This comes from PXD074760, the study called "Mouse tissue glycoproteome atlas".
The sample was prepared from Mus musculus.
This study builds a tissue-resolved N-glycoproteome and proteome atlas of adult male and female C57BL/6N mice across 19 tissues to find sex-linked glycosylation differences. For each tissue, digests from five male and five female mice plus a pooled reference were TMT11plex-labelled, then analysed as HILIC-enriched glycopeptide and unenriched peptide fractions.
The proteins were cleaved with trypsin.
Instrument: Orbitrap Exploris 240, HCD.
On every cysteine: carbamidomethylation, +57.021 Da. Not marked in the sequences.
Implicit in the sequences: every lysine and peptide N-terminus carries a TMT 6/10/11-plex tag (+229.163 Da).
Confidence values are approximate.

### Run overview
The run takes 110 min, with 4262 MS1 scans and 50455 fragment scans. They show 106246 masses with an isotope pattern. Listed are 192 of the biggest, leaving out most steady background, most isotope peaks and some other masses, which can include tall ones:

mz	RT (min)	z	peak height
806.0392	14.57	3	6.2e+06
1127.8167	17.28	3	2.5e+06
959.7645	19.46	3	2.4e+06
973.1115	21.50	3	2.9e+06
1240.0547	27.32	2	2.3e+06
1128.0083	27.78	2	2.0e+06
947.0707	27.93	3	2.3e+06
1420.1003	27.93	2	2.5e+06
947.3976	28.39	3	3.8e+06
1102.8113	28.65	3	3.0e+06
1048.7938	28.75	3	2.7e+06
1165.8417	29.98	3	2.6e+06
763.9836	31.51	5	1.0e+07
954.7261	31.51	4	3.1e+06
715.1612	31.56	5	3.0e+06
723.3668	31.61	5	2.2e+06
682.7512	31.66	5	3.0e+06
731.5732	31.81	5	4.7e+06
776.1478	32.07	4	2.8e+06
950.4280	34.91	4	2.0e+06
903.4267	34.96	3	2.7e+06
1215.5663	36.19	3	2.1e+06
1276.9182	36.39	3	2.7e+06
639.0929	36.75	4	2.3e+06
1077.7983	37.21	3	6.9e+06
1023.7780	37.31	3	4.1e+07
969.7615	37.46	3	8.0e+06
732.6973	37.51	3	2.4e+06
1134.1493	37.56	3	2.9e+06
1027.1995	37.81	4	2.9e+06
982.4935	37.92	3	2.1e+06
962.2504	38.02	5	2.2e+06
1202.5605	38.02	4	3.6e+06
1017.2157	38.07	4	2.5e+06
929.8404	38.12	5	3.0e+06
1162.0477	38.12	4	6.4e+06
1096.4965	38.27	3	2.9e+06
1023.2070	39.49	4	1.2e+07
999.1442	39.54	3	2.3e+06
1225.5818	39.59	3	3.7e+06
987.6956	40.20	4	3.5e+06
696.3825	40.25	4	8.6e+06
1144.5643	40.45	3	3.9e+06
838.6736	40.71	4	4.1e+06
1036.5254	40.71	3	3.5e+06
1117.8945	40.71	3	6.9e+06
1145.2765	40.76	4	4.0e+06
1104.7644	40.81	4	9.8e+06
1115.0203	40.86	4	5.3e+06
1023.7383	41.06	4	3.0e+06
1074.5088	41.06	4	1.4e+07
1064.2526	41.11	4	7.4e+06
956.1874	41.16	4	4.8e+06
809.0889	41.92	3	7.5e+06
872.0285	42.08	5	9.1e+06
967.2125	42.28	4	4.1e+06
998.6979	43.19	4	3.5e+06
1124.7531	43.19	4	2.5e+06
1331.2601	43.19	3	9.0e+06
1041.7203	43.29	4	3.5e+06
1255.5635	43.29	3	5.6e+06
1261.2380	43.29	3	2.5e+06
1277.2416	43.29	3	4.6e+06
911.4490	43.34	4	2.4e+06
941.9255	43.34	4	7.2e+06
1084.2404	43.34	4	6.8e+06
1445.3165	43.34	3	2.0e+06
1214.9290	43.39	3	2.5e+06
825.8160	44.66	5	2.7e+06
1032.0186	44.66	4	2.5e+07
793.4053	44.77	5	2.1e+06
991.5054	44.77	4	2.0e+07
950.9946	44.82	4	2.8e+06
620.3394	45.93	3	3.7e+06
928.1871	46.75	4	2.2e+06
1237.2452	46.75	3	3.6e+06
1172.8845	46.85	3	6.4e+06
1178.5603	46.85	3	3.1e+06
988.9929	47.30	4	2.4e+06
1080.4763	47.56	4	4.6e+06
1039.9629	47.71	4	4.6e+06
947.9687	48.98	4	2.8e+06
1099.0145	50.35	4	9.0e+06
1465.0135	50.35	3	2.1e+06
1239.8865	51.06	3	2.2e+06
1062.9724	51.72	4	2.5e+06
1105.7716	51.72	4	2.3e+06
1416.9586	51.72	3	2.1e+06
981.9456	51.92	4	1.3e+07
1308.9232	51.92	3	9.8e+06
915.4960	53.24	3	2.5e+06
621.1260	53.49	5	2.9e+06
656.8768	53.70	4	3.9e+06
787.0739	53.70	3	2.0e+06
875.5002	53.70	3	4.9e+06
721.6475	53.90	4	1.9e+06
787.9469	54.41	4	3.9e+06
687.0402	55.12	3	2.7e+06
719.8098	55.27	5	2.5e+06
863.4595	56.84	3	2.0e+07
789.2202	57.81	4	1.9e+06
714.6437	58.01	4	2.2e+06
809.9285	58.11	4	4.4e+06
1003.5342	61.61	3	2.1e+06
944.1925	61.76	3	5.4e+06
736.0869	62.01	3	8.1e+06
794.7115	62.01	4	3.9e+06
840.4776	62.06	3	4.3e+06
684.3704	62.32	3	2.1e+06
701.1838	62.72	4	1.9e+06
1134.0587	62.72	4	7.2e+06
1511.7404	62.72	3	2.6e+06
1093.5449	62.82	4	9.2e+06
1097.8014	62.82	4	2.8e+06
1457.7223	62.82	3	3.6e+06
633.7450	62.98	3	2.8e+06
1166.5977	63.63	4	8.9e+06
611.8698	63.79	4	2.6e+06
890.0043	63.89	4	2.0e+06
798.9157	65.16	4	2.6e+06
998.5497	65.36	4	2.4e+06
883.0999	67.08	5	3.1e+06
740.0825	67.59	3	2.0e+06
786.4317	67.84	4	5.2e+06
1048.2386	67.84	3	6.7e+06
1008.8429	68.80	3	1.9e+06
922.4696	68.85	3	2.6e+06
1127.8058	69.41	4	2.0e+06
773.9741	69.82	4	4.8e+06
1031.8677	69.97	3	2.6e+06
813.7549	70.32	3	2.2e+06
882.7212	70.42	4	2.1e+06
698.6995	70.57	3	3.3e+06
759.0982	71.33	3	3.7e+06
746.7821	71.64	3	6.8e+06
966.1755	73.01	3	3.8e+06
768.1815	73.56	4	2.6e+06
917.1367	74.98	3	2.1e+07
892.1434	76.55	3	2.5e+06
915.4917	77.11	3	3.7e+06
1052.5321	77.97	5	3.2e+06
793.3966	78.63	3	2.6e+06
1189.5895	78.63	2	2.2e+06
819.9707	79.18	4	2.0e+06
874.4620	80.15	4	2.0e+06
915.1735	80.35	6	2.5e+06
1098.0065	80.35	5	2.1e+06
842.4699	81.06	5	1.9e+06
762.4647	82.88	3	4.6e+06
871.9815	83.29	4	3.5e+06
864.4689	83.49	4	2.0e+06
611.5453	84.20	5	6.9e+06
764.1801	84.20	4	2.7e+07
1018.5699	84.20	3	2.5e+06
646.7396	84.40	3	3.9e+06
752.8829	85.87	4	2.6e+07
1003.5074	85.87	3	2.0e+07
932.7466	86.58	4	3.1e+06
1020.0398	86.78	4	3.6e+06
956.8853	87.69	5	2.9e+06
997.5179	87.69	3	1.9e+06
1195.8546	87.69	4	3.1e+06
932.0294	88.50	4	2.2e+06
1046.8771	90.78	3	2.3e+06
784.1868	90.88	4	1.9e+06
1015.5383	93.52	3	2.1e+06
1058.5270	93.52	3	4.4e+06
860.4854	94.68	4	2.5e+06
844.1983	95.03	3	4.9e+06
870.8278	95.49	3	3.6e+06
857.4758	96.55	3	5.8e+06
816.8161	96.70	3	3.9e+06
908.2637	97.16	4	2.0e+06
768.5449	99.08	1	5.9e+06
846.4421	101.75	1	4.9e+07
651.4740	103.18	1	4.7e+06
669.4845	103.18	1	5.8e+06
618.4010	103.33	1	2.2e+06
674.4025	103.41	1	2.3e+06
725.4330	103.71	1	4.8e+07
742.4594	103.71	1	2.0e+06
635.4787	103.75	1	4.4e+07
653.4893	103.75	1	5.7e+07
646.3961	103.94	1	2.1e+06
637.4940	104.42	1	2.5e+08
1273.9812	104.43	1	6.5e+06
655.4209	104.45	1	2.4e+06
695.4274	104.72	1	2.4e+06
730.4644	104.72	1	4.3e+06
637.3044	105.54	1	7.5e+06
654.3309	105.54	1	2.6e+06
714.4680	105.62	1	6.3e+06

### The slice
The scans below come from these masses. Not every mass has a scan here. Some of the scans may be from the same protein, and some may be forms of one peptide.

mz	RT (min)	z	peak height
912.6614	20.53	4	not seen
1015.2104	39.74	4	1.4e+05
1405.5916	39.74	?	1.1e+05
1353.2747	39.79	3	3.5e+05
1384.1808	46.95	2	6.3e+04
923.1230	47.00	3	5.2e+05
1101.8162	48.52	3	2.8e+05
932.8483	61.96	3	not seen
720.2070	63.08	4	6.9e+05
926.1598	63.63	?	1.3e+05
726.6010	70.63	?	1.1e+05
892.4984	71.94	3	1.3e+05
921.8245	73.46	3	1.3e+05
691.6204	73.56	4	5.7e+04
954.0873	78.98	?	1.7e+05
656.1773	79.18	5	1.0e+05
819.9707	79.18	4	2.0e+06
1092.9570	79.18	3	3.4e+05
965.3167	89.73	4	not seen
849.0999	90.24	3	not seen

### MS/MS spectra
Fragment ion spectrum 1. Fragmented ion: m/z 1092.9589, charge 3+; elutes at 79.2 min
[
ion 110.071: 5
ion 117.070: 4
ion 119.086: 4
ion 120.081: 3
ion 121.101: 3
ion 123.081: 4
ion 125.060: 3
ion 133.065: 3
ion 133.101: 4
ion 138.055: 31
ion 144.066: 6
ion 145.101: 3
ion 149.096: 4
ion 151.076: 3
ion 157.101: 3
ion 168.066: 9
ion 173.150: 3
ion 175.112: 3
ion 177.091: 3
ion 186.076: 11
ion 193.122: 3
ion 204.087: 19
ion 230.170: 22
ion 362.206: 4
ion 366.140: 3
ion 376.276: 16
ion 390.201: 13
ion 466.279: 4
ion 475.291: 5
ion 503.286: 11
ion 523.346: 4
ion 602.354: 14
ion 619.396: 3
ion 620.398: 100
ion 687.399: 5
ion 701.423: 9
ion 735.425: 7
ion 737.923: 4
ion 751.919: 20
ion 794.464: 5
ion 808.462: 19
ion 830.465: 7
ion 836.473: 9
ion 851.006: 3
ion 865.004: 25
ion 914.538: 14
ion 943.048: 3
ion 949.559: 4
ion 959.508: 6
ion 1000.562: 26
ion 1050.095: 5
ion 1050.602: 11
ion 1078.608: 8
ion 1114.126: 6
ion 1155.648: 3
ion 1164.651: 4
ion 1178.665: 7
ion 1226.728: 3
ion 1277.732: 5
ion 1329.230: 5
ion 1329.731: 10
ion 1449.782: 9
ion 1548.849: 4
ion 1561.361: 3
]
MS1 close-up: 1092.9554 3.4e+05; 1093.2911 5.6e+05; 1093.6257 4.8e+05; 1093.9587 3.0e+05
Suggested sequence: CIVVEEGKEILVGDVGATITDPFK (confident, 99%)
From: Destrin (Dstn, Q9R0P5)
Assigned peaks:
immonium F: 120.08
cleaved tag: 230.17
a1: 362.21
y1: 376.28
b1: 390.20
y6-H2O(2+): 466.28
a2: 475.29
b2: 503.29
y2: 523.35
b3: 602.35
y3: 620.40
b8(2+): 687.40
b4: 701.42
y4: 735.43
b9(2+): 751.92
b10(2+): 808.46
b5: 830.47
y5: 836.47
b11(2+): 865.00
b12(2+): 914.54
b13(2+): 943.05
y6: 949.56
b6: 959.51
b14(2+): 1000.56
b15(2+): 1050.10
y7: 1050.60
b16(2+): 1078.61
b17(2+): 1114.13
b18-H2O(2+): 1155.65
b18(2+): 1164.65
y9: 1178.67
y10: 1277.73
b21(2+): 1329.23
y21-NH3(2+): 1329.73
y12: 1449.78
y13: 1548.85

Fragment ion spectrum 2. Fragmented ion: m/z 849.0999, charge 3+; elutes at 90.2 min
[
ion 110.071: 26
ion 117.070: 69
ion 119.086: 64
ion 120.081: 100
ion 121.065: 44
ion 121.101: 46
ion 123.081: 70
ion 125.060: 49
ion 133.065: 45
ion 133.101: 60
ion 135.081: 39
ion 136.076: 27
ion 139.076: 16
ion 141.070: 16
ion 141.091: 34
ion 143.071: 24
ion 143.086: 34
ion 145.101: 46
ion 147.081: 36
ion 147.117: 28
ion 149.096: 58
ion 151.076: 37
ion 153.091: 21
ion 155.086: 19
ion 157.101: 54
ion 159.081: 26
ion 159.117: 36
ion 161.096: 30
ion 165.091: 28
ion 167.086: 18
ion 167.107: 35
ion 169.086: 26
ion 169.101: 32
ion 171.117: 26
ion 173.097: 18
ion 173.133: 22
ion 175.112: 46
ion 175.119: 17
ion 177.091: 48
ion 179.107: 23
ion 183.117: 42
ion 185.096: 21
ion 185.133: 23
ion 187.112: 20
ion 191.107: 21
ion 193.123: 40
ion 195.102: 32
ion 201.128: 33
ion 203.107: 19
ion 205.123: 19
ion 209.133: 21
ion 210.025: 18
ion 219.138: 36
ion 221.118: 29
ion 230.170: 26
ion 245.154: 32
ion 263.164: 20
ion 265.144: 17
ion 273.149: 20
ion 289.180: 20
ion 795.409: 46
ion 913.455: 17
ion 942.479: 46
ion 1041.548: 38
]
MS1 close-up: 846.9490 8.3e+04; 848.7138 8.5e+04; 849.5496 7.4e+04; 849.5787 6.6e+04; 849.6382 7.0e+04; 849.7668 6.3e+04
Suggested sequence: SIYSDFVFLEAMYNQGYIR (probable, 90%)
From: NADH dehydrogenase [ubiquinone] 1 alpha subcomplex subunit 10, mitochondrial (Ndufa10, Q99LC3)
Assigned peaks:
immonium F: 120.08
immonium Y: 136.08
y1: 175.12
cleaved tag: 230.17
b5: 795.41
y7: 913.46
b6: 942.48
b7: 1041.55

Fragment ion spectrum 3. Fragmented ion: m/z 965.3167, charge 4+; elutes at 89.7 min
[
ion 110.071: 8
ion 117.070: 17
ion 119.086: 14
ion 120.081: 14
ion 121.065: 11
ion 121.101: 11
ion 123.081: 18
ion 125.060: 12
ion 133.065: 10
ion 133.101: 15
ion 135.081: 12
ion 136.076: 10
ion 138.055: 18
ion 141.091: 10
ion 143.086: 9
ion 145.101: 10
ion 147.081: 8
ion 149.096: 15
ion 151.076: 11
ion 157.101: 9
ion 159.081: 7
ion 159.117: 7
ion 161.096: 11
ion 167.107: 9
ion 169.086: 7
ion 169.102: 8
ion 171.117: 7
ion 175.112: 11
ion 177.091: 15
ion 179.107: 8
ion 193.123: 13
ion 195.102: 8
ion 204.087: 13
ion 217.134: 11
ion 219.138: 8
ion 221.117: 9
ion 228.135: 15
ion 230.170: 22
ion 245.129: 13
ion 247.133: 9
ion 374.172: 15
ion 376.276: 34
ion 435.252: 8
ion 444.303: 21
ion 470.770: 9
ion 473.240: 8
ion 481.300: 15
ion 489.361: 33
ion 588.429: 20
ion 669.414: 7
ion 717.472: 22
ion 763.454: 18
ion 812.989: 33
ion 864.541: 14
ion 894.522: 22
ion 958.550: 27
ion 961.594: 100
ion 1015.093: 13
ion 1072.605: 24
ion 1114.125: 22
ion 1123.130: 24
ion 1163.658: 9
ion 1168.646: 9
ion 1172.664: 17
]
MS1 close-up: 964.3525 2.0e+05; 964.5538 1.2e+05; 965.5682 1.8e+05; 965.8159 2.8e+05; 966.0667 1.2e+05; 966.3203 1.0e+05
Suggested sequence: TLPQAEALDKVYQIDTVINLNVPFEVIK (confident, 99%)
From: GTP:AMP phosphotransferase AK3, mitochondrial (Ak3, Q9WTP7)
Assigned peaks:
immonium F: 120.08
immonium Y: 136.08
int. PF-CO: 217.13
int. IN: 228.14
cleaved tag: 230.17
int. PF: 245.13
int. PFE: 374.17
y1: 376.28
b2: 444.30
int. VPFE: 473.24
y6(2+): 481.30
y2: 489.36
y3: 588.43
b4: 669.41
y4: 717.47
b10(2+): 763.45
b11(2+): 812.99
y5: 864.54
b12(2+): 894.52
b13(2+): 958.55
y6: 961.59
b14(2+): 1015.09
b15(2+): 1072.61
b16-H2O(2+): 1114.13
b16(2+): 1123.13
b17-H2O(2+): 1163.66
b9: 1168.65
b17(2+): 1172.66

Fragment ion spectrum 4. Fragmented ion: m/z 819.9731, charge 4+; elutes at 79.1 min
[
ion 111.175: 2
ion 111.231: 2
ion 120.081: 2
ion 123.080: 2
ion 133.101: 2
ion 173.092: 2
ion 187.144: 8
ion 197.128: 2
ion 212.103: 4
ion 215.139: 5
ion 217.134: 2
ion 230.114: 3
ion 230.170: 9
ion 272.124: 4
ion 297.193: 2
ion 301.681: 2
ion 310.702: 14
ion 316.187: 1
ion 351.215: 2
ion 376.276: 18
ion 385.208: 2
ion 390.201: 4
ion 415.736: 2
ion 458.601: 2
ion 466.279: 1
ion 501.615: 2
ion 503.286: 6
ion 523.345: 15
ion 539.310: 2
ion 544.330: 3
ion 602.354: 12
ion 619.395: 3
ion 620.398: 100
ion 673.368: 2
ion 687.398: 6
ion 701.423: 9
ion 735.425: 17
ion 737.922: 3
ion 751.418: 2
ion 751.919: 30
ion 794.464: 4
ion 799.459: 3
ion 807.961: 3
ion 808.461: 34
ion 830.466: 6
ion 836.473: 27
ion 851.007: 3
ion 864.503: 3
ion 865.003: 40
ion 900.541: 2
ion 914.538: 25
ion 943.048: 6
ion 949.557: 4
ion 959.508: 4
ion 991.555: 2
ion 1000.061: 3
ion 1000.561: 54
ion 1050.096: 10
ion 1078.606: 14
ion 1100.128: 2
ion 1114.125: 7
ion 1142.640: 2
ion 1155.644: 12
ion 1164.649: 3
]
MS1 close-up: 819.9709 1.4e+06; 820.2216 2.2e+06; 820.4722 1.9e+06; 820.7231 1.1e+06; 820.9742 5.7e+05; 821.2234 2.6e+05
Same neutral mass as scan 1, at another charge and at about the same time. Recurring here: scan 1's b17(2+), b18(2+), y1, y2, y3, y4, y5 and y6.
Suggested sequence: CIVVEEGKEILVGDVGATITDPFK (confident, 99%)
From: Destrin (Dstn, Q9R0P5)
Assigned peaks:
immonium F: 120.08
int. AT: 173.09
int. TI-CO: 187.14
int. TI-H2O: 197.13
int. GAT-H2O: 212.10
int. TI: 215.14
int. GAT: 230.11
cleaved tag: 230.17
int. VGD: 272.12
y3(2+): 310.70
int. TIT: 316.19
y1: 376.28
int. LVGD: 385.21
b1: 390.20
y6-H2O(2+): 466.28
b2: 503.29
y2: 523.35
int. EGK: 544.33
b3: 602.35
y3: 620.40
int. EEGK: 673.37
b8(2+): 687.40
b4: 701.42
y4: 735.43
b9(2+): 751.92
b10-H2O(2+): 799.46
b10(2+): 808.46
b5: 830.47
y5: 836.47
b11(2+): 865.00
b12(2+): 914.54
b13(2+): 943.05
y6: 949.56
b6: 959.51
b14-H2O(2+): 991.56
b14(2+): 1000.56
b15(2+): 1050.10
b16(2+): 1078.61
b17(2+): 1114.13
b18-H2O(2+): 1155.64
b18(2+): 1164.65

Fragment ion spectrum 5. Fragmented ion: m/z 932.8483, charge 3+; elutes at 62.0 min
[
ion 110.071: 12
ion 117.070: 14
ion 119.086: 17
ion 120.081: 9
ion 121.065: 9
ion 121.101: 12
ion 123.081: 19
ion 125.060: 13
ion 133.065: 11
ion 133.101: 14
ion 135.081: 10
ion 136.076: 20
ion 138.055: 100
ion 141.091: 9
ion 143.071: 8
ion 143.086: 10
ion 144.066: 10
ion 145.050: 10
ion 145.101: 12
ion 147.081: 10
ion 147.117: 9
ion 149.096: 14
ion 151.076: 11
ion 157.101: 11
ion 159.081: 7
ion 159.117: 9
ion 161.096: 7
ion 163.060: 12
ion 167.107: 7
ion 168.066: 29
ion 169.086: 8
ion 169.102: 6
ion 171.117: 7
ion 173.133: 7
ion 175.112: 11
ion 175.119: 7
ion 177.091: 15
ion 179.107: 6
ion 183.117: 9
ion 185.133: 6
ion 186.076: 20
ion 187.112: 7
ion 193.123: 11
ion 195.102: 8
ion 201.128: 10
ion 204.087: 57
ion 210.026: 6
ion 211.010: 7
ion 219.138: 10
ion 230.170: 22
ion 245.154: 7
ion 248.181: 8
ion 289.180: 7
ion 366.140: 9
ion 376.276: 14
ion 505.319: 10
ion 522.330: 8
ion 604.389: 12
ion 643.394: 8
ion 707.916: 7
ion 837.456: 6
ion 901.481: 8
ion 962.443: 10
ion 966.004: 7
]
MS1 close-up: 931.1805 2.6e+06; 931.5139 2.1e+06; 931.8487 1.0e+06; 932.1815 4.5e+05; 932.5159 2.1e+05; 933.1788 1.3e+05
Suggested sequence: KVEEVLEEEEEEYVVEK (probable, 90%)
From: Chromobox protein homolog 1 (Cbx1, P83917)
Assigned peaks:
immonium Y: 136.08
cleaved tag: 230.17
y1: 376.28
y2: 505.32
b5(2+): 522.33
y3: 604.39
b7(2+): 643.39
b8(2+): 707.92
b11(2+): 901.48
b12(2+): 966.00

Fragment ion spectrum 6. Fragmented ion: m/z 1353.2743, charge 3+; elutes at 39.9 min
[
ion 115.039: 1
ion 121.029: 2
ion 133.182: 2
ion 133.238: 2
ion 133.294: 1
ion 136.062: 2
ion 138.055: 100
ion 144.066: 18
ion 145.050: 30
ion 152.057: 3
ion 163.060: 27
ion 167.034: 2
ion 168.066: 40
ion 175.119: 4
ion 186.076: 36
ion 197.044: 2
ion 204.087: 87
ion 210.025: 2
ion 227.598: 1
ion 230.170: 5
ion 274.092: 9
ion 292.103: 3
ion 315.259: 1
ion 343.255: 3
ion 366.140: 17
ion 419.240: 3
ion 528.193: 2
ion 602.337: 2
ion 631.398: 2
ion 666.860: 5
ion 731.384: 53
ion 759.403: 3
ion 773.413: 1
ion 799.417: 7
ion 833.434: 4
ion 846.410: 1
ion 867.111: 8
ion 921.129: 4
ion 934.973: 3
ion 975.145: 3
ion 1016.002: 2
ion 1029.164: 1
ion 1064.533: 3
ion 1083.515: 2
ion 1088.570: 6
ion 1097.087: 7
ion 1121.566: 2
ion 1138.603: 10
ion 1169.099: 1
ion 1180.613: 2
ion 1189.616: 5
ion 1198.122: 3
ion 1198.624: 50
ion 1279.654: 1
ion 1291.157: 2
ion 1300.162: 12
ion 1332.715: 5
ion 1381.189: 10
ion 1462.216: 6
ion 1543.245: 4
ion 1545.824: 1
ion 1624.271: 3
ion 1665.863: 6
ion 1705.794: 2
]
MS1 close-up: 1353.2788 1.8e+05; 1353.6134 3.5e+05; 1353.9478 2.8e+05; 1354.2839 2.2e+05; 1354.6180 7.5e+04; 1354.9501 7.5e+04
Suggested sequence: INTTSDEKDPTNPFR, glycosylated (about 1865 Da of glycan, composition uncertain) (probable, 90%)
From: Disintegrin and metalloproteinase domain-containing protein 10 (Adam10, O35598)
Assigned peaks:
HexNAc fragment oxonium: 138.06
HexNAc fragment oxonium: 144.07
HexNAc-2H2O oxonium: 168.07
y1: 175.12
HexNAc-H2O oxonium: 186.08
HexNAc oxonium: 204.09
cleaved tag: 230.17
a1: 315.26
b1: 343.26
HexHexNAc oxonium: 366.14
y3: 419.24
Hex2HexNAc oxonium: 528.19
y8(2+): 602.34
y9(2+): 666.86
y6: 731.38
Y1(3+): 799.42
y7: 846.41
Y2(3+): 867.11
Y3(3+): 921.13
Y4(3+): 975.15
Y5(3+): 1029.16
Y0(2+): 1097.09
Y1(2+): 1198.62
Y2(2+): 1300.16
y9: 1332.72
Y3(2+): 1381.19
Y4(2+): 1462.22
Y5(2+): 1543.25

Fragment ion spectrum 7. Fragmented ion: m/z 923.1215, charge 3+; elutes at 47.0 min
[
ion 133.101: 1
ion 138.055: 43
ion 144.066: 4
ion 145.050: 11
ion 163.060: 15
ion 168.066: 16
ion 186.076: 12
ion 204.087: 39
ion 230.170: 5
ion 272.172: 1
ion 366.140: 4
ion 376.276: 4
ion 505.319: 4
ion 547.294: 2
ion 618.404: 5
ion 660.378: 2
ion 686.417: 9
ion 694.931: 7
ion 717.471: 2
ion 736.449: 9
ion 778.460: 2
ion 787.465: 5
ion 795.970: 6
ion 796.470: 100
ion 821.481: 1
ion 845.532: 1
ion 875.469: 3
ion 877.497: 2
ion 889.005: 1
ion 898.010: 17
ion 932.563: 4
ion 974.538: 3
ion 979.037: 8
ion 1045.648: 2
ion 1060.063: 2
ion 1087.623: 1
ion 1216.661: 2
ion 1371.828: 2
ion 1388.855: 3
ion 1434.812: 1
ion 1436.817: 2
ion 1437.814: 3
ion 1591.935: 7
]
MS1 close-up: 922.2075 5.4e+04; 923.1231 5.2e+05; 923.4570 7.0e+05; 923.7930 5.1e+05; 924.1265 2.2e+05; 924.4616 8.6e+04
Suggested sequence: NISQVLEK, glycosylated (about 1378 Da of glycan, composition uncertain) (probable, 90%)
From: Disintegrin and metalloproteinase domain-containing protein 10 (Adam10, O35598)
Assigned peaks:
HexNAc fragment oxonium: 138.06
HexNAc fragment oxonium: 144.07
HexNAc-2H2O oxonium: 168.07
HexNAc-H2O oxonium: 186.08
HexNAc oxonium: 204.09
cleaved tag: 230.17
HexHexNAc oxonium: 366.14
y1: 376.28
y2: 505.32
y3: 618.40
Y0(2+): 694.93
y4: 717.47
Y1(2+): 796.47
y5: 845.53
Y2(2+): 898.01
y6: 932.56
Y3(2+): 979.04
y7: 1045.65
Y4(2+): 1060.06
Y0: 1388.86
Y1: 1591.94

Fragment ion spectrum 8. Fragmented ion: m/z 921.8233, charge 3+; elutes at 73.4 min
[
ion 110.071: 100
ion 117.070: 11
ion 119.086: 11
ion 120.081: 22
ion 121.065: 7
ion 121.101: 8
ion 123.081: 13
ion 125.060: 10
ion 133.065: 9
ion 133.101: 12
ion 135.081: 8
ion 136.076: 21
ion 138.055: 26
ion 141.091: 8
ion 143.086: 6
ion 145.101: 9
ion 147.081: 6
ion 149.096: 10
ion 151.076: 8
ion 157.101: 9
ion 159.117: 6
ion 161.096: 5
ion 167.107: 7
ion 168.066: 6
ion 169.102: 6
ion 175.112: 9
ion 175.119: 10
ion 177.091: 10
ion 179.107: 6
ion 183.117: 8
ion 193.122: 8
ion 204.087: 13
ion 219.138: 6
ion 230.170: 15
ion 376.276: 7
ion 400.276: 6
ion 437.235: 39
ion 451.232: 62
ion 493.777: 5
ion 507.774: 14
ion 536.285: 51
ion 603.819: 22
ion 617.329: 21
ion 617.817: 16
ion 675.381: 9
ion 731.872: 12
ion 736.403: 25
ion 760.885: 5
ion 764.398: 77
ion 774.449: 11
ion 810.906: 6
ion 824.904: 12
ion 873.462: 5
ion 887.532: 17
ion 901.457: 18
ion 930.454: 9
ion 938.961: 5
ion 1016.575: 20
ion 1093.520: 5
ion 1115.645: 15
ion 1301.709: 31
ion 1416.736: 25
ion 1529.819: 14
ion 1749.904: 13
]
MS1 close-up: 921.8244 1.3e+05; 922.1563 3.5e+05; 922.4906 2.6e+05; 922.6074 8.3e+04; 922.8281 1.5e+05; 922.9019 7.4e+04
Suggested sequence: AVCGFHLGYLDGEVELVNSVVTR (confident, 99%)
From: Synaptic vesicle membrane protein VAT-1 homolog (Vat1, Q62465)
Assigned peaks:
immonium H: 110.07
immonium F: 120.08
immonium Y: 136.08
y1: 175.12
cleaved tag: 230.17
b2: 400.28
b6(2+): 451.23
b7(2+): 507.77
b8(2+): 536.29
b4: 617.33
b9(2+): 617.82
y6: 675.38
b11(2+): 731.87
a5: 736.40
b5: 764.40
y7: 774.45
b13(2+): 824.90
a6: 873.46
y8: 887.53
b6: 901.46
b15(2+): 938.96
y9: 1016.58
y10: 1115.65
y12: 1301.71
y13: 1416.74
y14: 1529.82
y16: 1749.90

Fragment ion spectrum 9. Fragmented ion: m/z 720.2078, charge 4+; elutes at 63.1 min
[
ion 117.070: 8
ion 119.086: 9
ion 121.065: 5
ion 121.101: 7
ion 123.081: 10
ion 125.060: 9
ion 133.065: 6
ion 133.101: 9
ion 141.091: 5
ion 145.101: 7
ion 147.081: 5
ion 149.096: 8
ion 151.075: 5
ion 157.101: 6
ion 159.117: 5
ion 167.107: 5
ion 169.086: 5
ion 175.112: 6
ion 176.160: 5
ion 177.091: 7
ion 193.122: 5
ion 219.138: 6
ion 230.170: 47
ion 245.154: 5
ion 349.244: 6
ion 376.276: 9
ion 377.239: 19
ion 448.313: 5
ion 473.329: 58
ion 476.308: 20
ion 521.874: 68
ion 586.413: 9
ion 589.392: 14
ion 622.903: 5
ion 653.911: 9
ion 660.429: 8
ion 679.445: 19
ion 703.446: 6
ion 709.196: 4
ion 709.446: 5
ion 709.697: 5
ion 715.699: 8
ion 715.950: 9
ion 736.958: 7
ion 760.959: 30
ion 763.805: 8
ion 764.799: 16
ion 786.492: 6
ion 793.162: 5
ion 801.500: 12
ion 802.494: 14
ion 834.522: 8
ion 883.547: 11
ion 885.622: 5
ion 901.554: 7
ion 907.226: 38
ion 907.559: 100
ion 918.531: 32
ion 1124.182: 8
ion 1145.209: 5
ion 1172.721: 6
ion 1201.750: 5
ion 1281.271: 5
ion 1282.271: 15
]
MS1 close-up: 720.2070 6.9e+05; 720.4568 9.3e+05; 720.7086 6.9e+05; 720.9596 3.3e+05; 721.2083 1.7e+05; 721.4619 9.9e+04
Suggested sequence: FVIATSTKVDISDVKIPK (confident, 99%)
From: Large ribosomal subunit protein eL6 (Rpl6, P47911)
Assigned peaks:
cleaved tag: 230.17
a1: 349.24
y1: 376.28
b1: 377.24
a2: 448.31
y2: 473.33
b2: 476.31
y5(2+): 521.87
y3: 586.41
b3: 589.39
y7(2+): 622.90
b8(2+): 653.91
b4: 660.43
y8(2+): 679.45
b9(2+): 703.45
parent-H2O(4+): 715.70
parent-NH3(4+): 715.95
y9(2+): 736.96
b10(2+): 760.96
y15(3+): 763.81
b15(3+): 764.80
y10(2+): 786.49
y16(3+): 801.50
b16(3+): 802.49
y17(3+): 834.52
b13(2+): 918.53
y15(2+): 1145.21
y16(2+): 1201.75

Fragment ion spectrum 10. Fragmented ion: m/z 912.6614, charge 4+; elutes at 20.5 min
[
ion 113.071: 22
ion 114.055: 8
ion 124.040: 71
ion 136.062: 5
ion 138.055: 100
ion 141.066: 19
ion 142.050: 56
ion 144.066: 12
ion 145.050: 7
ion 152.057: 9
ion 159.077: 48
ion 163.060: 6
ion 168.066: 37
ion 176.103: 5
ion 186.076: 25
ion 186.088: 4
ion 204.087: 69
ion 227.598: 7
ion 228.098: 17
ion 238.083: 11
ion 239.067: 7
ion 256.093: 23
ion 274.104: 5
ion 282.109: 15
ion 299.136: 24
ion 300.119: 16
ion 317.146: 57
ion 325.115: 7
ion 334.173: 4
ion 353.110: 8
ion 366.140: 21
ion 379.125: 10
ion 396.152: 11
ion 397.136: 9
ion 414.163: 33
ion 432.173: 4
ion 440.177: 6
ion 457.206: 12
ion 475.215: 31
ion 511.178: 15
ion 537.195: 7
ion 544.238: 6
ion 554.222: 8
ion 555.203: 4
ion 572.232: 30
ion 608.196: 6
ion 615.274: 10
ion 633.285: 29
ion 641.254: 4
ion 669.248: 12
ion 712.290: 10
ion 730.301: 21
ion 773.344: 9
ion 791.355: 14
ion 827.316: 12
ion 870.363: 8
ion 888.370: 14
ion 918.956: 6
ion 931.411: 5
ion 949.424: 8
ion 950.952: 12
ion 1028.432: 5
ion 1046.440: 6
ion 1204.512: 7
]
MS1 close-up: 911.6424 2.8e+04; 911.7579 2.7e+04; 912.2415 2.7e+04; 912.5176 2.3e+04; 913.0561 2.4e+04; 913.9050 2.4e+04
Suggested sequence: not identified

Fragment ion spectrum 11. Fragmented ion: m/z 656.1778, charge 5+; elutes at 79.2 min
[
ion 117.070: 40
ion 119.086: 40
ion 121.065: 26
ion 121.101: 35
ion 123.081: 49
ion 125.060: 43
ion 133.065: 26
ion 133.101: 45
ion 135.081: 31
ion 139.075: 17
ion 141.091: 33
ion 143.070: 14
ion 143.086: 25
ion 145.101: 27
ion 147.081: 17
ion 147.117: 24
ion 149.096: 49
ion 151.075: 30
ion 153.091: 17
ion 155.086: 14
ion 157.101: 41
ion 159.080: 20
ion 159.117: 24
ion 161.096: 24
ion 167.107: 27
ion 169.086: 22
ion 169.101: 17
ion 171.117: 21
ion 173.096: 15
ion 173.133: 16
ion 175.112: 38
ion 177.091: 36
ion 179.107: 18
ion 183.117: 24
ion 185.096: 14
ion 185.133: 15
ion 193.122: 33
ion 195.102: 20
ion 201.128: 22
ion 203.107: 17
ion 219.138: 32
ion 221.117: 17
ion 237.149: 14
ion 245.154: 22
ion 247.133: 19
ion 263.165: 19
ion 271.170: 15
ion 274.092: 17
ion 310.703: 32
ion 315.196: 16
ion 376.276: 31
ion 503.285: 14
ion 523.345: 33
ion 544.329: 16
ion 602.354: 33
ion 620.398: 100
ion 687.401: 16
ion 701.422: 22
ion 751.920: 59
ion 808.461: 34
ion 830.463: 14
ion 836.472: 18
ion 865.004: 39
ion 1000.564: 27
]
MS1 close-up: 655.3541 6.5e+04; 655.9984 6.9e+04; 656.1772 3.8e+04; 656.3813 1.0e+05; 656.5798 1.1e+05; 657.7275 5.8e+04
The same neutral mass as scan 1, in a different charge state and at about the same time. Recurring here: that scan's b9(2+), b10(2+), b11(2+), b14(2+), y1, y2, y3 and y5.
Suggested sequence: CIVVEEGKEILVGDVGATITDPFK (confident, 99%)
From: Destrin (Dstn, Q9R0P5)
Assigned peaks:
y3(2+): 310.70
y1: 376.28
b2: 503.29
y2: 523.35
int. EGK: 544.33
b3: 602.35
y3: 620.40
b8(2+): 687.40
b4: 701.42
b9(2+): 751.92
b10(2+): 808.46
b5: 830.46
y5: 836.47
b11(2+): 865.00
b14(2+): 1000.56

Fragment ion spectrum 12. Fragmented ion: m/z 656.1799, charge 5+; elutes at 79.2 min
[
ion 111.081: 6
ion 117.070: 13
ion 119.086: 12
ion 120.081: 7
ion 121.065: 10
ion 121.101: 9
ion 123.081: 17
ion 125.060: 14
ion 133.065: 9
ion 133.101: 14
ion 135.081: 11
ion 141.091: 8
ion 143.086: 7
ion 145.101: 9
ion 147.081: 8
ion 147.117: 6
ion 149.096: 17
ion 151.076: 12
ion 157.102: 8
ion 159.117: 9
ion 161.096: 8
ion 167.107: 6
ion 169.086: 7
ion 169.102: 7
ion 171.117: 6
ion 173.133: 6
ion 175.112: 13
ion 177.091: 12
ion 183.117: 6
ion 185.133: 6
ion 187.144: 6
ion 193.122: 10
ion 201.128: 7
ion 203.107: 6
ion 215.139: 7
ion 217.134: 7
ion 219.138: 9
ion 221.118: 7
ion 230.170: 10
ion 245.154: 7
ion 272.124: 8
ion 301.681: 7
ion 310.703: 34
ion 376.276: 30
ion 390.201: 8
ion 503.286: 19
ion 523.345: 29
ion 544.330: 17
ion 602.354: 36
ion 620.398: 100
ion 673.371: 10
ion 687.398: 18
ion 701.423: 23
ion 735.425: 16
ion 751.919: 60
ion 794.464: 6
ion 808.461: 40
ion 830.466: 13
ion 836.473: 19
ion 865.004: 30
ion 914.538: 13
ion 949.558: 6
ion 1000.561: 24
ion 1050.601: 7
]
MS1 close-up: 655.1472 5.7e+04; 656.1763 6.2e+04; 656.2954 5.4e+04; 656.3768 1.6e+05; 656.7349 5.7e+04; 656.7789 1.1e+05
The same neutral mass as scan 4, in a different charge state and at about the same time. Recurring here: that scan's b14(2+), y1, y2, y3, y3(2+), y4, y5 and y6.
Suggested sequence: CIVVEEGKEILVGDVGATITDPFK (confident, 99%)
From: Destrin (Dstn, Q9R0P5)
Assigned peaks:
immonium F: 120.08
int. TI-CO: 187.14
int. TI: 215.14
cleaved tag: 230.17
int. VGD: 272.12
y3(2+): 310.70
y1: 376.28
b1: 390.20
b2: 503.29
y2: 523.35
int. EGK: 544.33
b3: 602.35
y3: 620.40
int. EEGK: 673.37
b8(2+): 687.40
b4: 701.42
y4: 735.43
b9(2+): 751.92
b10(2+): 808.46
b5: 830.47
y5: 836.47
b11(2+): 865.00
b12(2+): 914.54
y6: 949.56
b14(2+): 1000.56
y7: 1050.60

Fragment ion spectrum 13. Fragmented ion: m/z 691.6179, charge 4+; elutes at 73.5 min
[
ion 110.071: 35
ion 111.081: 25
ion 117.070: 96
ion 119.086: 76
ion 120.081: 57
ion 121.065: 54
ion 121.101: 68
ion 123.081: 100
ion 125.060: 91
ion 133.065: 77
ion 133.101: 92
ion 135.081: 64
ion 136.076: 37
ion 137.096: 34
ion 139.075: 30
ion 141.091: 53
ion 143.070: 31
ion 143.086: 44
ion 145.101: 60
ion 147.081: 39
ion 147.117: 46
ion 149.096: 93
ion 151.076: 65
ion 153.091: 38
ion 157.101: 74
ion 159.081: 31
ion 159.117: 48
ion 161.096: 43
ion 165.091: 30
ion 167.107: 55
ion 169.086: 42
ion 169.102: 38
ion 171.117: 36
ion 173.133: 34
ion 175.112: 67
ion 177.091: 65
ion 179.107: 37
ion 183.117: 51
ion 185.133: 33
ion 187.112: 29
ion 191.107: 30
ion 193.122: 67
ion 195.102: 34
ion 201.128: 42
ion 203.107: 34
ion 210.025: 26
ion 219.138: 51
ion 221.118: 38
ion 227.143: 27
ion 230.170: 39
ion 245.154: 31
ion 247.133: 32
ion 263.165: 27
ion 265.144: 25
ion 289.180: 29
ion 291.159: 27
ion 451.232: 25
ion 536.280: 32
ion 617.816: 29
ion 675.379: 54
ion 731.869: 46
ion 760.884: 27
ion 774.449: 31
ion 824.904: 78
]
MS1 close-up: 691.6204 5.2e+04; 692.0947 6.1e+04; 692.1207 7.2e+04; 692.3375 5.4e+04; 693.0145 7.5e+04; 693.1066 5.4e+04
Same neutral mass as scan 8, at another charge and at about the same time. Recurring here: that scan's b6(2+), b8(2+), b9(2+), b11(2+), b13(2+), y6 and y7.
Suggested sequence: AVCGFHLGYLDGEVELVNSVVTR (probable, 90%)
From: Synaptic vesicle membrane protein VAT-1 homolog (Vat1, Q62465)
Assigned peaks:
immonium H: 110.07
immonium F: 120.08
immonium Y: 136.08
cleaved tag: 230.17
b6(2+): 451.23
b8(2+): 536.28
b9(2+): 617.82
y6: 675.38
b11(2+): 731.87
y7: 774.45
b13(2+): 824.90

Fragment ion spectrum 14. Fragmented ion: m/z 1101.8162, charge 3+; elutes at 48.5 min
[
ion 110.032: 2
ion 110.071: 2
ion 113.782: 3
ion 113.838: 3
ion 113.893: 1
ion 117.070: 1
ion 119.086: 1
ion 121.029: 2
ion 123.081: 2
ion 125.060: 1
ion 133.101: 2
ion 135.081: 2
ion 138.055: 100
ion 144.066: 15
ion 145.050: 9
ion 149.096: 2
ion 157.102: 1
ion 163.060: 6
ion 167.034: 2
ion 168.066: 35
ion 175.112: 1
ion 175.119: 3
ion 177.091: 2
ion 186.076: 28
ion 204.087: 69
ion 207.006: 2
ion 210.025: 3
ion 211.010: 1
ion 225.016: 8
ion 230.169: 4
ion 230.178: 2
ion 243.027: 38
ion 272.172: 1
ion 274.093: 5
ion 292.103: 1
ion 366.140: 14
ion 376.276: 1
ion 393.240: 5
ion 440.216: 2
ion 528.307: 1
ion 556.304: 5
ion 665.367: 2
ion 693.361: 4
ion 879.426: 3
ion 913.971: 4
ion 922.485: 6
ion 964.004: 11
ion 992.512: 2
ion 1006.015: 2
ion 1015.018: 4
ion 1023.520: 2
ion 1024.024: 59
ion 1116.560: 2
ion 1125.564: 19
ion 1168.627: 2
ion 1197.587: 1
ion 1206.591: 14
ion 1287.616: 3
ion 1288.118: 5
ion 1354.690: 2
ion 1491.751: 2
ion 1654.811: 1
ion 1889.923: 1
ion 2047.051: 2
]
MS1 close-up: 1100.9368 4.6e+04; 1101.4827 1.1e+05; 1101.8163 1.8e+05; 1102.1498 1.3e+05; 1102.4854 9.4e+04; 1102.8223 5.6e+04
Suggested sequence: not identified

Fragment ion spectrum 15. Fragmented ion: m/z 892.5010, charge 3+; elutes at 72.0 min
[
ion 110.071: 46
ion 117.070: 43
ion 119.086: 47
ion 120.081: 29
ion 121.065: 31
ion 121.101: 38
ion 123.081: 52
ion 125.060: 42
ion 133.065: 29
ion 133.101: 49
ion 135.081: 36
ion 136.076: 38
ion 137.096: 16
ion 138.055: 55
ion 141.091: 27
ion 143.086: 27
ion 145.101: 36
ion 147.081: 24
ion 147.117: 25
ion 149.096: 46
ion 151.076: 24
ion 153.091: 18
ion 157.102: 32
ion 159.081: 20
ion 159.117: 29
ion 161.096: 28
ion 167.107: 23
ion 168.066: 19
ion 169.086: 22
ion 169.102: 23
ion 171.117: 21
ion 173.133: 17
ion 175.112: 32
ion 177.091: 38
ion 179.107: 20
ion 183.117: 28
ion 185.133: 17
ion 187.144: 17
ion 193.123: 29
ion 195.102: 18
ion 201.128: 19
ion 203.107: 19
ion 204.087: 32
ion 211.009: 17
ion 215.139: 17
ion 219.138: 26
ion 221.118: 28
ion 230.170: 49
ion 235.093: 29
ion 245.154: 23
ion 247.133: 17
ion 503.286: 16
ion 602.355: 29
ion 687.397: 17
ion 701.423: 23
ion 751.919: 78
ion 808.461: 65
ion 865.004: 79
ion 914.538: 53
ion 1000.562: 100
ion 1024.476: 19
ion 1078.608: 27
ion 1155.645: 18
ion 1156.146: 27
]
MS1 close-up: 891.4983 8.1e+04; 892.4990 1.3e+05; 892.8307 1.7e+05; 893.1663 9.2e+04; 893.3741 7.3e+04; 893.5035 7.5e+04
Relative to scan 11, the neutral mass is about 601.37 Da lighter. The peaks in common include scan 11's b2, b3, b4, b8(2+), b9(2+), b10(2+), b11(2+) and b14(2+).
Suggested sequence: CIVVEEGKEILVGDVGATITD (confident, 99%)
From: Destrin (Dstn, Q9R0P5)
Assigned peaks:
cleaved tag: 230.17
y2: 235.09
b2: 503.29
b3: 602.36
b8(2+): 687.40
b4: 701.42
b9(2+): 751.92
b10(2+): 808.46
b11(2+): 865.00
b12(2+): 914.54
b14(2+): 1000.56
b16(2+): 1078.61
b18-NH3(2+): 1156.15

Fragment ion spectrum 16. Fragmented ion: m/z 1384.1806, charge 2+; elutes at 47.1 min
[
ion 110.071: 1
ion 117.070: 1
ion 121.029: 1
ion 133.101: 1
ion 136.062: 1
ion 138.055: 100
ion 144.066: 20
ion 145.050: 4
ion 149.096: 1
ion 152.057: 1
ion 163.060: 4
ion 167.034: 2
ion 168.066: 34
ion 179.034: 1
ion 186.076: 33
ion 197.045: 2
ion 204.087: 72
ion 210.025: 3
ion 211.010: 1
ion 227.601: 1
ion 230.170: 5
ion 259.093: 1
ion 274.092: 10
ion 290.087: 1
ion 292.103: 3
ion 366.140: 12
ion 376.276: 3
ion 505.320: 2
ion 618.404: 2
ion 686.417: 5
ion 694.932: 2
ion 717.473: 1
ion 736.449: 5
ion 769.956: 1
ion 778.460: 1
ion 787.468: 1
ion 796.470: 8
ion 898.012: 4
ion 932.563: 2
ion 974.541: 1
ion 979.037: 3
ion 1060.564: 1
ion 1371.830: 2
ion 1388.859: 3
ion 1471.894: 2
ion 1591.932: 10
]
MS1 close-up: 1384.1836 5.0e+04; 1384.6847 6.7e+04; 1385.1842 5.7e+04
Suggested sequence: NISQVLEK with an N-glycan of about 1379 Da, composition not settled (probable, 90%)
From: Disintegrin and metalloproteinase domain-containing protein 10 (Adam10, O35598)
Assigned peaks:
HexNAc fragment oxonium: 138.06
HexNAc fragment oxonium: 144.07
HexNAc-2H2O oxonium: 168.07
HexNAc-H2O oxonium: 186.08
HexNAc oxonium: 204.09
cleaved tag: 230.17
HexHexNAc oxonium: 366.14
y1: 376.28
y2: 505.32
y3: 618.40
Y0(2+): 694.93
y4: 717.47
Y1(2+): 796.47
Y2(2+): 898.01
y6: 932.56
Y3(2+): 979.04
Y0: 1388.86
Y1: 1591.93

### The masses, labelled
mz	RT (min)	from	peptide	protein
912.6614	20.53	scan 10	no label	-
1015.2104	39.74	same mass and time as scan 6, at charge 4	INTTSDEKDPTNPFR with an N-glycan of about 1865 Da, composition not settled	Adam10
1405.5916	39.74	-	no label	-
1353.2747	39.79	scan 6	INTTSDEKDPTNPFR carrying about 1865 Da of N-glycan of unsettled composition	Adam10
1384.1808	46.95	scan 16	NISQVLEK with an N-glycan of about 1379 Da, composition not settled	Adam10
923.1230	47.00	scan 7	NISQVLEK with an N-glycan of about 1378 Da, composition not settled	Adam10
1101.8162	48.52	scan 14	no label	-
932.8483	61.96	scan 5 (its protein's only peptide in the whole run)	KVEEVLEEEEEEYVVEK	Cbx1 (rests on one peptide)
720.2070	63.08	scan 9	FVIATSTKVDISDVKIPK	Rpl6
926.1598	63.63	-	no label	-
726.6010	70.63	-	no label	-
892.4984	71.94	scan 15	CIVVEEGKEILVGDVGATITD	Dstn
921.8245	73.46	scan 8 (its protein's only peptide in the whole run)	AVCGFHLGYLDGEVELVNSVVTR	Vat1 (rests on one peptide)
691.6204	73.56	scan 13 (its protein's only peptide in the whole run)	AVCGFHLGYLDGEVELVNSVVTR	Vat1 (rests on one peptide)
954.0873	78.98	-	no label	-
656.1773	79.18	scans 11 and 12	CIVVEEGKEILVGDVGATITDPFK	Dstn
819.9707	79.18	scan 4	CIVVEEGKEILVGDVGATITDPFK	Dstn
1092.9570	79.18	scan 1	CIVVEEGKEILVGDVGATITDPFK	Dstn
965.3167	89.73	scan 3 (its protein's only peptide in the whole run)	TLPQAEALDKVYQIDTVINLNVPFEVIK	Ak3 (rests on one peptide)
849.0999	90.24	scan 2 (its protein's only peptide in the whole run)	SIYSDFVFLEAMYNQGYIR	Ndufa10 (rests on one peptide)

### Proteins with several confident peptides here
- Scans 1, 4, 11, 12 and 15: 2 peptides of Destrin (Dstn, Q9R0P5). These scans cover residues 46-69 of its 165 residues.
- Scans 6, 7 and 16: 2 peptides of Disintegrin and metalloproteinase domain-containing protein 10 (Adam10, O35598). These scans cover residues 278-292 and 440-447 of its 749 residues.